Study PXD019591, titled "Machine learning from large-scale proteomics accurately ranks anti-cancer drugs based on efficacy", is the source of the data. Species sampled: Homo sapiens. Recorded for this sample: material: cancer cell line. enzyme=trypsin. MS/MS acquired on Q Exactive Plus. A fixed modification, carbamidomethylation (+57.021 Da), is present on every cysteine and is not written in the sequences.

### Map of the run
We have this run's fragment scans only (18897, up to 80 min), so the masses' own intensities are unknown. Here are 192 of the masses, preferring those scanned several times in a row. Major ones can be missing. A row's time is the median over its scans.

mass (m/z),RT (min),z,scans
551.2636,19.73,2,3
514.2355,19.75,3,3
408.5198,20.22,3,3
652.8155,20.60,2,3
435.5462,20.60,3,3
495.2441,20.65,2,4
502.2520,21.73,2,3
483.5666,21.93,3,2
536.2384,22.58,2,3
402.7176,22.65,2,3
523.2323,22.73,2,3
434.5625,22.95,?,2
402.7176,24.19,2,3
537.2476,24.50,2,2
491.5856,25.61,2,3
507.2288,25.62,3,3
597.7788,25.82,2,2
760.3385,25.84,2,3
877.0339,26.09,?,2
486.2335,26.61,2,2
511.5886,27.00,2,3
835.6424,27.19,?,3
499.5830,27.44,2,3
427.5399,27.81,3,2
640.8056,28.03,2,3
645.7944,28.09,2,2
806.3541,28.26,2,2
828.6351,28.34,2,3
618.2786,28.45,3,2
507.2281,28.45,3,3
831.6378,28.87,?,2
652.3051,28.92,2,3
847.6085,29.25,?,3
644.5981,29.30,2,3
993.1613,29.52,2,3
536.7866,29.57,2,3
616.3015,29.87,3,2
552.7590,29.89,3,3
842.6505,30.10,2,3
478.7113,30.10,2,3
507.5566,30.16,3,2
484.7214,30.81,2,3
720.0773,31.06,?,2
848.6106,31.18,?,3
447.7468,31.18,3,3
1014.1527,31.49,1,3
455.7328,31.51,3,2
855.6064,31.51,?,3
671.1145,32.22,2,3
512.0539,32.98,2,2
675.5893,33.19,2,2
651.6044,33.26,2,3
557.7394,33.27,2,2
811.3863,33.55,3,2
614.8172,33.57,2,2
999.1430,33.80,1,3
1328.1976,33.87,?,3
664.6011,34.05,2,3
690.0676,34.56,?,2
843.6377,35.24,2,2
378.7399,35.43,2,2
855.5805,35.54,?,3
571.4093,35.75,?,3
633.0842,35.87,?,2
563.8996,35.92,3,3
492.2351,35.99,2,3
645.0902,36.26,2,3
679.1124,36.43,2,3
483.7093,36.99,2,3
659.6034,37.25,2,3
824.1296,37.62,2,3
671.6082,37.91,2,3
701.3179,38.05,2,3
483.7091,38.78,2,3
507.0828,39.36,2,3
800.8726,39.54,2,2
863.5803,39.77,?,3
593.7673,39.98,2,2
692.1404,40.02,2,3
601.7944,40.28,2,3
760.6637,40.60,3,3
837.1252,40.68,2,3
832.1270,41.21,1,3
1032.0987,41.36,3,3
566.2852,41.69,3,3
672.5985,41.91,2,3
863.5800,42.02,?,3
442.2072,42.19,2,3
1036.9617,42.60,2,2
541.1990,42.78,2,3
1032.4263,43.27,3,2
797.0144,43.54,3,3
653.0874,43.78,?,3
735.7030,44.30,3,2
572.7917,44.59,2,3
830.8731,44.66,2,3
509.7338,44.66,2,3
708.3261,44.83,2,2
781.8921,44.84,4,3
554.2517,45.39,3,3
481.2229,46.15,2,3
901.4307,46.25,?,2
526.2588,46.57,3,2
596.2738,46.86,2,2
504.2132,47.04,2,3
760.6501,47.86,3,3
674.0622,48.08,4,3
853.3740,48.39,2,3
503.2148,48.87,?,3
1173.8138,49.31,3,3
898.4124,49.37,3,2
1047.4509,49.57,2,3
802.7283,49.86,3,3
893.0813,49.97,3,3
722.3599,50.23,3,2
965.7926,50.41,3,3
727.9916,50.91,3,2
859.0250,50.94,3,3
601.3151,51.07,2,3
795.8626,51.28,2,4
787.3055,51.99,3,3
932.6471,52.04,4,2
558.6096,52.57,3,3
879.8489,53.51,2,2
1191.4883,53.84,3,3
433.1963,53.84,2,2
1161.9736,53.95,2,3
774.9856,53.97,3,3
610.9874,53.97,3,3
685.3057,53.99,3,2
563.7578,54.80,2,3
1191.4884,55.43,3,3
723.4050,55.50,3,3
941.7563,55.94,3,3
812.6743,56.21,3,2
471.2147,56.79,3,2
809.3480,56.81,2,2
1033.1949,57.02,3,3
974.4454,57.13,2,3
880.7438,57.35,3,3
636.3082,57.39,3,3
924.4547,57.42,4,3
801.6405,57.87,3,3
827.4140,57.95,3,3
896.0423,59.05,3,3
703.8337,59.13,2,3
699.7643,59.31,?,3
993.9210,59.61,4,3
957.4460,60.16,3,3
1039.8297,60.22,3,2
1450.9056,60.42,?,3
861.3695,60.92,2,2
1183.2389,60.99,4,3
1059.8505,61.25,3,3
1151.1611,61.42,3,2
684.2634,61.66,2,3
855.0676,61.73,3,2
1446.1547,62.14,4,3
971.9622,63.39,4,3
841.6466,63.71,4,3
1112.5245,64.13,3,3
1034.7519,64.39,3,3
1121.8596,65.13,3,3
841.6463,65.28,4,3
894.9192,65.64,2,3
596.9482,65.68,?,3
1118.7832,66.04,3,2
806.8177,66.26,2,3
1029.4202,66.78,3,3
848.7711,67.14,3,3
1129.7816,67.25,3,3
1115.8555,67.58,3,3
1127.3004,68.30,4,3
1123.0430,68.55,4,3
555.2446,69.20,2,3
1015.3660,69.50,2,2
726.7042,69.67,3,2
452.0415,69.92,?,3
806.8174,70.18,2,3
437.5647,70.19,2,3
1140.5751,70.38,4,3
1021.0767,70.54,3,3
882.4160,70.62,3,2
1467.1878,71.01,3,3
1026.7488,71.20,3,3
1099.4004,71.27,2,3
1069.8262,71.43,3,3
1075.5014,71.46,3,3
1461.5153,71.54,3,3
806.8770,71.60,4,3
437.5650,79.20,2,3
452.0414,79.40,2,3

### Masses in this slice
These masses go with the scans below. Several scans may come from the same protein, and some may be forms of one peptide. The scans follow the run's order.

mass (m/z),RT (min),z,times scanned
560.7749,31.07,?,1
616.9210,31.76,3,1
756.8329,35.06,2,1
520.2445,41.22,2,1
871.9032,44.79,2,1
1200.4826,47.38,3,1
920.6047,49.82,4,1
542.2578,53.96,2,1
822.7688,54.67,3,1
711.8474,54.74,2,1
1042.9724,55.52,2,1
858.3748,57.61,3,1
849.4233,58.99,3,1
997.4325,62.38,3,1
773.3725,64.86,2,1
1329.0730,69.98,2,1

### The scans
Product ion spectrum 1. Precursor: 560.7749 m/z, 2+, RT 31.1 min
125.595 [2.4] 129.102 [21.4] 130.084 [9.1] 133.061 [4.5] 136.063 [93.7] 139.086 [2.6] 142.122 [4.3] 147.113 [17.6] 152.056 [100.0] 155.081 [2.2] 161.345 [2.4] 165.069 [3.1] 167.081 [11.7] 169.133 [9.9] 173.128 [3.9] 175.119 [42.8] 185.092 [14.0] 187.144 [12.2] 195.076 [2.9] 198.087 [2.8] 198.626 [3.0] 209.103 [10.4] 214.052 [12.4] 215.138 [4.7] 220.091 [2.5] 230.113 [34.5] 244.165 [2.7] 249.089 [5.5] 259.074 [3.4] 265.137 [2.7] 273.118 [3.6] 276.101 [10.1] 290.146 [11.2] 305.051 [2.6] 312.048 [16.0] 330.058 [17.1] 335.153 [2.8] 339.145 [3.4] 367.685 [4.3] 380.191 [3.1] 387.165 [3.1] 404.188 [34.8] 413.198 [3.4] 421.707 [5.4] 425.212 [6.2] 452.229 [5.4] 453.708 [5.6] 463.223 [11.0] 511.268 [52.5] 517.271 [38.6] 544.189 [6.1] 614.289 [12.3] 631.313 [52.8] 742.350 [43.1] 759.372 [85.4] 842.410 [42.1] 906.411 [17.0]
Proposed peptide: ITM[Oxidation]QNLNDR - 50% or LTM[Oxidation]QNLNDR - 50%
Mass alone cannot separate the I and L versions.
Protein: Keratin, type I cytoskeletal 19 (KRT19, P08727) (or a close relative)
Peak identities, assuming the first: y6 = 759.37, y5 = 631.31, y6-NH3 = 742.35, y1 = 175.12, y7-CH4SO = 842.41, y4 = 517.27, y3 = 404.19, y7 = 906.41, y5-NH3 = 614.29, a2 = 187.14, y2 = 290.15, y7 2+ = 453.71, y7-CH4SO 2+ = 421.71, b2 = 215.14, y2-NH3 = 273.12, y3-NH3 = 387.17, y6 2+ = 380.19

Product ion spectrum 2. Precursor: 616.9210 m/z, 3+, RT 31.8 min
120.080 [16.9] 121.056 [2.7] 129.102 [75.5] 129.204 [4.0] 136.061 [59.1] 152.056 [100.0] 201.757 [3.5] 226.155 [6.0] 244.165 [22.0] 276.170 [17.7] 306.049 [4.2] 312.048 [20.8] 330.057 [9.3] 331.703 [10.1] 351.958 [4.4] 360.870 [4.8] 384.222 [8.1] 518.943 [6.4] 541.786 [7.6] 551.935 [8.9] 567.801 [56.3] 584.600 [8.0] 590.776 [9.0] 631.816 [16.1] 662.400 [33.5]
Proposed peptide: no peptide assigned

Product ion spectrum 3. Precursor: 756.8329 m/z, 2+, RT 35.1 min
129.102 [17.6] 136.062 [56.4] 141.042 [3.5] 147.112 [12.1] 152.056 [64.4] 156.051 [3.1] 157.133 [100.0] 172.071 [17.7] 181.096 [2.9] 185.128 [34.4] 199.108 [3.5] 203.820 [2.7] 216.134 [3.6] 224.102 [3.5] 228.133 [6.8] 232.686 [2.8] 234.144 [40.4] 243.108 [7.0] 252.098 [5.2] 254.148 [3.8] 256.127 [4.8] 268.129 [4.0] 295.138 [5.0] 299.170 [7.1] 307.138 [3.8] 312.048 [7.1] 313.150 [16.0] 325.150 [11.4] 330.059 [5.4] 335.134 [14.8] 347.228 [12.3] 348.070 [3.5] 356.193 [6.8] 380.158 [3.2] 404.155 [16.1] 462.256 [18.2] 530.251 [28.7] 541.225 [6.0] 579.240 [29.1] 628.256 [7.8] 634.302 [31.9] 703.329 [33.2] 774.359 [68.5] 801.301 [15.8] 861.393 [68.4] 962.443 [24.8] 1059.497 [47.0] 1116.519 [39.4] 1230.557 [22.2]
Proposed peptide: AINGPTSAS[Phospho]GDDISK - 99%
Protein: RNA-binding protein FXR1 (FXR1, P51114)
Peak identities: a2 = 157.13, y8-H3PO4 = 774.36, y9-H3PO4 = 861.39, y11-H3PO4 = 1059.50, y2 = 234.14, y12-H3PO4 = 1116.52, b2 = 185.13, y7-H3PO4 = 703.33, y6 = 634.30, y11 2+ = 579.24, y11-H3PO4 2+ = 530.25, y10-H3PO4 = 962.44, y13-H3PO4 = 1230.56, y4 = 462.26, int(NG) = 172.07, y1-H2O = 129.10, y7 = 801.30, y3 = 347.23, y1 = 147.11, b3 = 299.17, b4 = 356.19, int(IN) = 228.13, int(GPT) = 256.13, y2-H2O = 216.13, int(PT) = 199.11, int(PT-H2O) = 181.10

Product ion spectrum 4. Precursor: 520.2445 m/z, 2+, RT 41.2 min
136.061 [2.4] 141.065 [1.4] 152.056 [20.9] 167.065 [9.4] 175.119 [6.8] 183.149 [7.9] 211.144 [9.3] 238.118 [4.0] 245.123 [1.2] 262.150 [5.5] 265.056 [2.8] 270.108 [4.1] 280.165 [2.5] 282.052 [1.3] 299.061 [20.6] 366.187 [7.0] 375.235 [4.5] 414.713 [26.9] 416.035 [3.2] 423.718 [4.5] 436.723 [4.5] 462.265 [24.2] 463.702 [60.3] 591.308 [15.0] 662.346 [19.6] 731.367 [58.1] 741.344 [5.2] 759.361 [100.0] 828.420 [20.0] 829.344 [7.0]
Proposed peptide: LPS[Phospho]AESLSR - 99%
Protein: Embryonal Fyn-associated substrate (EFS, O43281)
Peak identities: y8 2+ = 463.70, y7-H3PO4 = 731.37, y8-H3PO4 2+ = 414.71, y4 = 462.27, y8-H3PO4 = 828.42, y6 = 662.35, y5 = 591.31, b2 = 211.14, a2 = 183.15, y7-H3PO4 2+ = 366.19, y7 = 829.34, y1 = 175.12, y2 = 262.15, y3 = 375.24, int(PS[Phospho]) = 265.06, b3-H3PO4 = 280.17, y2-NH3 = 245.12

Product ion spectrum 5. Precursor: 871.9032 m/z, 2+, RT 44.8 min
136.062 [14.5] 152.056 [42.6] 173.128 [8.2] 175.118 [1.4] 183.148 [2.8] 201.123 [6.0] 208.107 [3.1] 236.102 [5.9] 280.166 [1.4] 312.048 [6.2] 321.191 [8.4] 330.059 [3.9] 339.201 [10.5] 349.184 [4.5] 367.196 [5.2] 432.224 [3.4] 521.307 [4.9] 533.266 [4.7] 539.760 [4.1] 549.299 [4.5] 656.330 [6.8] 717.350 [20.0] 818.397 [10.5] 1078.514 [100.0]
Proposed peptide: no peptide assigned

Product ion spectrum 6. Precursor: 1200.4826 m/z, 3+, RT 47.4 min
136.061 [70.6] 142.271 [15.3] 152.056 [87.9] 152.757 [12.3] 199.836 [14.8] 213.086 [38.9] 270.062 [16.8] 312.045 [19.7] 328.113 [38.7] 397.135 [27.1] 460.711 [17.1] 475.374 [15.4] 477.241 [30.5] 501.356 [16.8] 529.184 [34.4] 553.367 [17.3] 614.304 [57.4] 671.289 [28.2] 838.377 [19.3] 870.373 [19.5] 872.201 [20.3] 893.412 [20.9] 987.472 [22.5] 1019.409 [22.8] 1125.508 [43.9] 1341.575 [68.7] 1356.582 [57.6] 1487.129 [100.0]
Proposed peptide: DPDSNPYSLLDNTES[Phospho]DQTADTDASESHHSTNR - 30% or DPDSNPYS[Phospho]LLDNTESDQTADTDASESHHSTNR - 25% or DPDSNPYSLLDNTESDQT[Phospho]ADTDASESHHSTNR - 15% or DPDSNPYSLLDNT[Phospho]ESDQTADTDASESHHSTNR - 15%
Localization is not certain.
Protein: RNA-binding protein FXR1 (FXR1, P51114)
Peak identities, assuming the first: y27-H3PO4 2+ = 1487.13, y12 = 1341.58, y5 = 614.30, y10 = 1125.51, b2 = 213.09, b3 = 328.11, b5 = 529.18, y4 = 477.24, y12 2+ = 671.29, b4-H2O = 397.14, y16-NH3 2+ = 870.37, y7 = 838.38

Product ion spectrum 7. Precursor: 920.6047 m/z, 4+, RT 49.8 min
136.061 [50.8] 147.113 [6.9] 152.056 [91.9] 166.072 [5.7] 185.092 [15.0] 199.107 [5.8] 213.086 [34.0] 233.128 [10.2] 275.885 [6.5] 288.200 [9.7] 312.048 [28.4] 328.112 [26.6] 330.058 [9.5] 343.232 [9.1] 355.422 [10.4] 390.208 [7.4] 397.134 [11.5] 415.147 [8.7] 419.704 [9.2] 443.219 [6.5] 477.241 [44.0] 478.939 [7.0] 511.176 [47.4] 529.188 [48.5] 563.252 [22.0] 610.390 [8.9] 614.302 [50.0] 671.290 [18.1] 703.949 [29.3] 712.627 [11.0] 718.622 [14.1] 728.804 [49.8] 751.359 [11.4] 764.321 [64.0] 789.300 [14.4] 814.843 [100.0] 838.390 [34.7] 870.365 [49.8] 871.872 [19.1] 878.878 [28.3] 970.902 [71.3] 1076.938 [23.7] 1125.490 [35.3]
Proposed peptide: DPDSNPYS[Phospho]LLDNTES[Phospho]DQTADTDASESHHSTNR - 50% or DPDSNPYSLLDNT[Phospho]ES[Phospho]DQTADTDASESHHSTNR - 20% or DPDSNPY[Phospho]SLLDNTES[Phospho]DQTADTDASESHHSTNR - 15% or DPDSNPYS[Phospho]LLDNT[Phospho]ESDQTADTDASESHHSTNR - 5%
Localization is not certain.
Protein: RNA-binding protein FXR1 (FXR1, P51114)
Peak identities, assuming the first: y15 2+ = 814.84, y18-H3PO4 2+ = 970.90, y14 2+ = 764.32, y5 = 614.30, y13 2+ = 728.80, y16-NH3 2+ = 870.37, b5 = 529.19, b5-H2O = 511.18, y4 = 477.24, y10 = 1125.49, y7 = 838.39, b2 = 213.09, y16 2+ = 878.88, b3 = 328.11, y10 2+ = 563.25, y12 2+ = 671.29, a2 = 185.09, b7 = 789.30, b4-H2O = 397.13, y6 = 751.36, y7 2+ = 419.70, b4 = 415.15, y3 = 390.21

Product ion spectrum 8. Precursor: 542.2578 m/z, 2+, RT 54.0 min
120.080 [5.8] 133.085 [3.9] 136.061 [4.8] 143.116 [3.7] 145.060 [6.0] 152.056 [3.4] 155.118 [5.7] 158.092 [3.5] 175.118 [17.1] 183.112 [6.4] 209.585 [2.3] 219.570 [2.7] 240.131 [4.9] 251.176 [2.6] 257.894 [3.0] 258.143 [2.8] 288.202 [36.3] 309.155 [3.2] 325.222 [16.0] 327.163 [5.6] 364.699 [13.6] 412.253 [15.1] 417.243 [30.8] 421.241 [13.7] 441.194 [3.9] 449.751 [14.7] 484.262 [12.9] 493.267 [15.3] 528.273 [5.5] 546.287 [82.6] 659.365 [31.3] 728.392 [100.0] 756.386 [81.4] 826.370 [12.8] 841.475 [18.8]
Proposed peptide: SGLS[Phospho]LEELR - 99%
Protein: Kinesin-like protein KIF1B (KIF1B, O60333)
Peak identities: y6-H3PO4 = 728.39, y4 = 546.29, y2 = 288.20, y5 = 659.37, y3 = 417.24, y7-H3PO4 = 841.48, y1 = 175.12, parent-H3PO4 2+ = 493.27, y8-H3PO4 2+ = 449.75, y7-H3PO4 2+ = 421.24, y6-H3PO4 2+ = 364.70, y6 = 826.37, b2 = 145.06, b4-H3PO4 = 327.16, y4-H2O = 528.27, b3-H2O = 240.13, y1-NH3 = 158.09, b3 = 258.14

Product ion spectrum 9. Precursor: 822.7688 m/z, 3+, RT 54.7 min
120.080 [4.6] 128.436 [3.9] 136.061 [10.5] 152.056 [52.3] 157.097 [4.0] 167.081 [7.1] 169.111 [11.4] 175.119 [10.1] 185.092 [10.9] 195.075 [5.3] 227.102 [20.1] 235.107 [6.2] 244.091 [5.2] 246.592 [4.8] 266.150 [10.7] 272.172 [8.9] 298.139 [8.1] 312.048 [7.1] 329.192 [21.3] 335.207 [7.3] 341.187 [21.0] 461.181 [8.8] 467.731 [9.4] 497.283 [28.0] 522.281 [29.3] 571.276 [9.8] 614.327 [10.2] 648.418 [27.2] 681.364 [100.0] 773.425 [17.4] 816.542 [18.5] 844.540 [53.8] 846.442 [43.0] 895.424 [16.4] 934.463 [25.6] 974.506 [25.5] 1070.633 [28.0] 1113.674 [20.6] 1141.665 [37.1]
Proposed peptide: RPLPALPVPEAPSPS[Phospho]PVPSPAPGR - 85%
Protein: Embryonal Fyn-associated substrate (EFS, O43281)
Peak identities: y7 = 681.36, b8 = 844.54, b11 = 1141.67, y11-H3PO4 2+ = 522.28, y5 = 497.28, b10 = 1070.63, b6 = 648.42, y3 = 329.19, y7 2+ = 341.19, a11 = 1113.67, int(PE) = 227.10, a8 = 816.54, int(PS) = 185.09, int(PAP) = 266.15, y13-H3PO4 2+ = 614.33, y1 = 175.12, y11 2+ = 571.28, int(PS[Phospho]PV) = 461.18, int(PEA) = 298.14, int(PS-H2O) = 167.08, int(PS-CO) = 157.10

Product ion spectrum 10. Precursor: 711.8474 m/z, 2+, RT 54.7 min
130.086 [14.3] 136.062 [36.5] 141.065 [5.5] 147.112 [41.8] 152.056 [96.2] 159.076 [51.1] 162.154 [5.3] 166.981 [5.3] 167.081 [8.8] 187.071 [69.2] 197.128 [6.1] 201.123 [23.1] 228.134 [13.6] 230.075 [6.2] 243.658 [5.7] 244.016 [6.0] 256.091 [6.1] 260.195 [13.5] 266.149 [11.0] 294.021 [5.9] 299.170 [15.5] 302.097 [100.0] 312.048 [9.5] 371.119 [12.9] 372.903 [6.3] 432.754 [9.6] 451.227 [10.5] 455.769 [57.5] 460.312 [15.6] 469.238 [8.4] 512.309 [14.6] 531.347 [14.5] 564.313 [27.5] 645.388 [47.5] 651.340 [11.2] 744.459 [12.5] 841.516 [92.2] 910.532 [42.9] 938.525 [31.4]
Proposed peptide: DADLS[Phospho]PVNASIIK - 99%
Protein: Multiple PDZ domain protein (MPDZ, O75970)
Peak identities: b3 = 302.10, y8 = 841.52, b2 = 187.07, y9-H3PO4 2+ = 455.77, a2 = 159.08, y6 = 645.39, y9-H3PO4 = 910.53, y1 = 147.11, int(SI) = 201.12, y4 = 460.31, y10-H3PO4 2+ = 512.31, y5 = 531.35, y1-NH3 = 130.09, y2 = 260.20, y7 = 744.46, int(PVNAS) = 469.24, int(PV) = 197.13

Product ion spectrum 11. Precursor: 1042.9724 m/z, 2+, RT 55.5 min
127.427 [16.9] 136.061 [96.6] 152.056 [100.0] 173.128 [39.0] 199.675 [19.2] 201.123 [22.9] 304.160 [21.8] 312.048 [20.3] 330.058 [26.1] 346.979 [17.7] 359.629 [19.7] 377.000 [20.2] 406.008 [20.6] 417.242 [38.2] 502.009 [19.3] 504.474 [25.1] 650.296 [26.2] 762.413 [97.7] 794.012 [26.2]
Proposed peptide: TVDSQGPTPVCT[Phospho]PTFLER - 70% or TVDSQGPT[Phospho]PVCTPTFLER - 15%
Localization is not certain.
Protein: MKI67 FHA domain-interacting nucleolar phosphoprotein (NIFK, Q9BYG3)
Peak identities, assuming the first: y6 = 762.41, a2 = 173.13, y3 = 417.24, y10 2+ = 650.30, b2 = 201.12, y2 = 304.16

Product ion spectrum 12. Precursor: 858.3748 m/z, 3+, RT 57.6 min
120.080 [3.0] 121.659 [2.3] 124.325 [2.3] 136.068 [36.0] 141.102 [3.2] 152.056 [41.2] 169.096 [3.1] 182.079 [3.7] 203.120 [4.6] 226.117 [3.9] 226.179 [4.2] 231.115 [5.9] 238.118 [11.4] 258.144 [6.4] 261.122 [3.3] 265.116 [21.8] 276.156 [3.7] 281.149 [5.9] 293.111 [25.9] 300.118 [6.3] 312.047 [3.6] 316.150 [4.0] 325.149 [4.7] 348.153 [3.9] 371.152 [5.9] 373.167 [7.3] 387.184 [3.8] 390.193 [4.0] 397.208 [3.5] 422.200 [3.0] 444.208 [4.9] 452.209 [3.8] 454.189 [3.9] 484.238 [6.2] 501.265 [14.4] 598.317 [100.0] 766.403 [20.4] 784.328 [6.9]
Proposed peptide: YETPSDAIEVIS[Phospho]PASS[Phospho]PAPPQEK - 20% or YET[Phospho]PSDAIEVISPASS[Phospho]PAPPQEK - 20%
Localization is not certain.
Protein: Nuclear receptor corepressor 1 (NCOR1, O75376), if the peptide is right
Peak identities, assuming the first: y5 = 598.32, b2 = 293.11, a2 = 265.12, y7 = 766.40, y4 = 501.27, y2-H2O = 258.14, int(PSD) = 300.12, y4-NH3 = 484.24, int(PSDA) = 371.15, int(PQ) = 226.12, y3-NH3 = 387.18, int(PPQE) = 452.21, y2 = 276.16, int(PA-CO) = 141.10, int(PA) = 169.10

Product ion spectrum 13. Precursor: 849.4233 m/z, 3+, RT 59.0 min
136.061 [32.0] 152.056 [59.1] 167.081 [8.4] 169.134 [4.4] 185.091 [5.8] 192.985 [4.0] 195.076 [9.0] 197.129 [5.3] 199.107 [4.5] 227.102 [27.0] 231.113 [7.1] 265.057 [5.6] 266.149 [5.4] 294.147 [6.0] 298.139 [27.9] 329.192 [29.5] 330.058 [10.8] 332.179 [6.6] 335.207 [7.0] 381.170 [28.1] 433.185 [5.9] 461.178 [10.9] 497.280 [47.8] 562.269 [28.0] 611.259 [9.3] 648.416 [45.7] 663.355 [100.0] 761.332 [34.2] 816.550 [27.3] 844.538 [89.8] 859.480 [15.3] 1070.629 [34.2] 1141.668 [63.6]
Against scan 9, this peptide measures about 79.96 Da heavier. Recurring here: that scan's b6, b8, b10, b11, y3 and y5. Shifted by that mass, divided by the ion's charge: scan 9's y7 to 761.33, y7 2+ to 381.17, y11 2+ to 611.26.
Proposed peptide: RPLPALPVPEAPSPS[Phospho]PVPS[Phospho]PAPGR - 85%
Protein: Embryonal Fyn-associated substrate (EFS, O43281)
Peak identities: y7-H3PO4 = 663.36, b8 = 844.54, b11 = 1141.67, y5 = 497.28, b6 = 648.42, y7 = 761.33, b10 = 1070.63, y3 = 329.19, y7 2+ = 381.17, y11-H3PO4 2+ = 562.27, int(PEA) = 298.14, int(PE) = 227.10, y9-H3PO4 = 859.48, int(PS[Phospho]PV) = 461.18, y11 2+ = 611.26, int(PS-H2O) = 167.08, y7-H3PO4 2+ = 332.18, int(PS) = 185.09, int(PS[Phospho]) = 265.06, int(PAP) = 266.15, int(PV) = 197.13, int(PE-CO) = 199.11, int(PV-CO) = 169.13

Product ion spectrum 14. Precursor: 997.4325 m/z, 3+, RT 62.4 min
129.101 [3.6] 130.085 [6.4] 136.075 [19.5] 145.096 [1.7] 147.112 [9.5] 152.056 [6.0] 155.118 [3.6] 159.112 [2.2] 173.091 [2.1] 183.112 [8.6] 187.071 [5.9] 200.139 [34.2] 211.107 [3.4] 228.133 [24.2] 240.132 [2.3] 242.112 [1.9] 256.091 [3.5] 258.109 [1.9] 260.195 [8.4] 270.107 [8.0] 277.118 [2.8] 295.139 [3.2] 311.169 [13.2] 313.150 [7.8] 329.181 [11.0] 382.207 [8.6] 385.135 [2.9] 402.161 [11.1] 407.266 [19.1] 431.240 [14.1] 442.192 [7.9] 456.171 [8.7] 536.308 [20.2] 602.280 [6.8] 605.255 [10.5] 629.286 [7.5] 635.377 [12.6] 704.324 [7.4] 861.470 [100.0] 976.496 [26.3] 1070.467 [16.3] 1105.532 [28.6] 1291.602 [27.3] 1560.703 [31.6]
Proposed peptide: NLTANDPSQEYVAS[Phospho]EGEEDPEVEFLK - 90%
Protein: Corepressor interacting with RBPJ 1 (CIR1, Q86X95)
Peak identities: y7 = 861.47, a2 = 200.14, y14-H3PO4 = 1560.70, y9 = 1105.53, y11 = 1291.60, y8 = 976.50, b2 = 228.13, y4 = 536.31, imm. Y = 136.08, y3 = 407.27, b10 = 1070.47, y7 2+ = 431.24, b3-H2O = 311.17, y5 = 635.38, int(TAND) = 402.16, b3 = 329.18, int(PSQEY) = 605.26, y1 = 147.11, b4-H2O = 382.21, y2 = 260.20, int(PSQE) = 442.19, int(PSQ) = 313.15, b6 = 629.29, int(PSQEYV) = 704.32, int(PEVEF) = 602.28, y1-NH3 = 130.09, int(EG) = 187.07, y1-H2O = 129.10, b2-NH3 = 211.11, int(PSQ-H2O) = 295.14, int(EF) = 277.12, int(TA) = 173.09, int(QE) = 258.11, int(TA-CO) = 145.10

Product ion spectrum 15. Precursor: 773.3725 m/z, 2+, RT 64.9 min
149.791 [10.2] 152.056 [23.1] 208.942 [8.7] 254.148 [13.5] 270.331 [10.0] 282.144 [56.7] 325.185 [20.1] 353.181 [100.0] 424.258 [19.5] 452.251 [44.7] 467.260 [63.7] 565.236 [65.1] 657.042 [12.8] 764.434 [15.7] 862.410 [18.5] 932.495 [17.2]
Proposed peptide: [Gln->pyro-Glu]-QGIAVMTPTVPGS[Phospho]PK - 90%
Protein: SH3 and multiple ankyrin repeat domains protein 2 (SHANK2, Q9UPX8)
Peak identities: b4 = 353.18, y5 = 565.24, y5-H3PO4 = 467.26, b3 = 282.14, b5 = 452.25, a4 = 325.19, a5 = 424.26, y8 = 862.41, y8-H3PO4 = 764.43, a3 = 254.15

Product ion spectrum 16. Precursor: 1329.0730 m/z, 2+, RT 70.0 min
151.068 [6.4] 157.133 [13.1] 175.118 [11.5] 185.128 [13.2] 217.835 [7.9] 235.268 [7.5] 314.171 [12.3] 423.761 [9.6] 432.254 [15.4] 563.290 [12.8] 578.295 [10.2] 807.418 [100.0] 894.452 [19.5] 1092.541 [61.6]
Proposed peptide: ALEYSNGIFDCQS[Phospho]PTSPFMGSLR - 80% or ALEYS[Phospho]NGIFDCQSPTSPFMGSLR - 10%
Localization is not certain.
Protein: Liprin-beta-1 (PPFIBP1, Q86W92)
Peak identities, assuming the first: y7 = 807.42, y10 = 1092.54, y8 = 894.45, y4 = 432.25, b2 = 185.13, a2 = 157.13, y5 = 563.29, b3 = 314.17, y1 = 175.12

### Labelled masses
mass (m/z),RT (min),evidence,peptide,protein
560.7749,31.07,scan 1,ITM[Oxidation]QNLNDR (I or L uncertain),KRT19 (or a close relative)
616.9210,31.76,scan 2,unknown,-
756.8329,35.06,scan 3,AINGPTSAS[Phospho]GDDISK,FXR1
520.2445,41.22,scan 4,LPS[Phospho]AESLSR,EFS
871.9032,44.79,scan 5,unknown,-
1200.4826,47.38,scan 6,DPDSNPYSLLDNTES[Phospho]DQTADTDASESHHSTNR (site uncertain),FXR1
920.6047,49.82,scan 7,DPDSNPYS[Phospho]LLDNTES[Phospho]DQTADTDASESHHSTNR (site uncertain),FXR1
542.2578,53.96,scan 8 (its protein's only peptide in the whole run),SGLS[Phospho]LEELR,KIF1B (rests on one peptide)
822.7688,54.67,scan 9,RPLPALPVPEAPSPS[Phospho]PVPSPAPGR,EFS
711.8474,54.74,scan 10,DADLS[Phospho]PVNASIIK,MPDZ
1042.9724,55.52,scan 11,TVDSQGPTPVCT[Phospho]PTFLER (site uncertain),NIFK
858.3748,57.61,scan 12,YETPSDAIEVIS[Phospho]PASS[Phospho]PAPPQEK (only a guess),"NCOR1, if the peptide is right"
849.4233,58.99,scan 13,RPLPALPVPEAPSPS[Phospho]PVPS[Phospho]PAPGR,EFS
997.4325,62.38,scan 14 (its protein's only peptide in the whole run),NLTANDPSQEYVAS[Phospho]EGEEDPEVEFLK,CIR1 (rests on one peptide)
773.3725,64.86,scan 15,[Gln->pyro-Glu]-QGIAVMTPTVPGS[Phospho]PK,SHANK2
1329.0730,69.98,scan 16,ALEYSNGIFDCQS[Phospho]PTSPFMGSLR (site uncertain),PPFIBP1

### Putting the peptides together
- Scans 3, 6 and 7: 2 peptides of RNA-binding protein FXR1 (FXR1, P51114). These scans cover residues 471-502 and 579-593 of its 621 residues.
- Scans 4, 9 and 13: 2 peptides of Embryonal Fyn-associated substrate (EFS, O43281). These scans cover residues 296-328 of its 561 residues.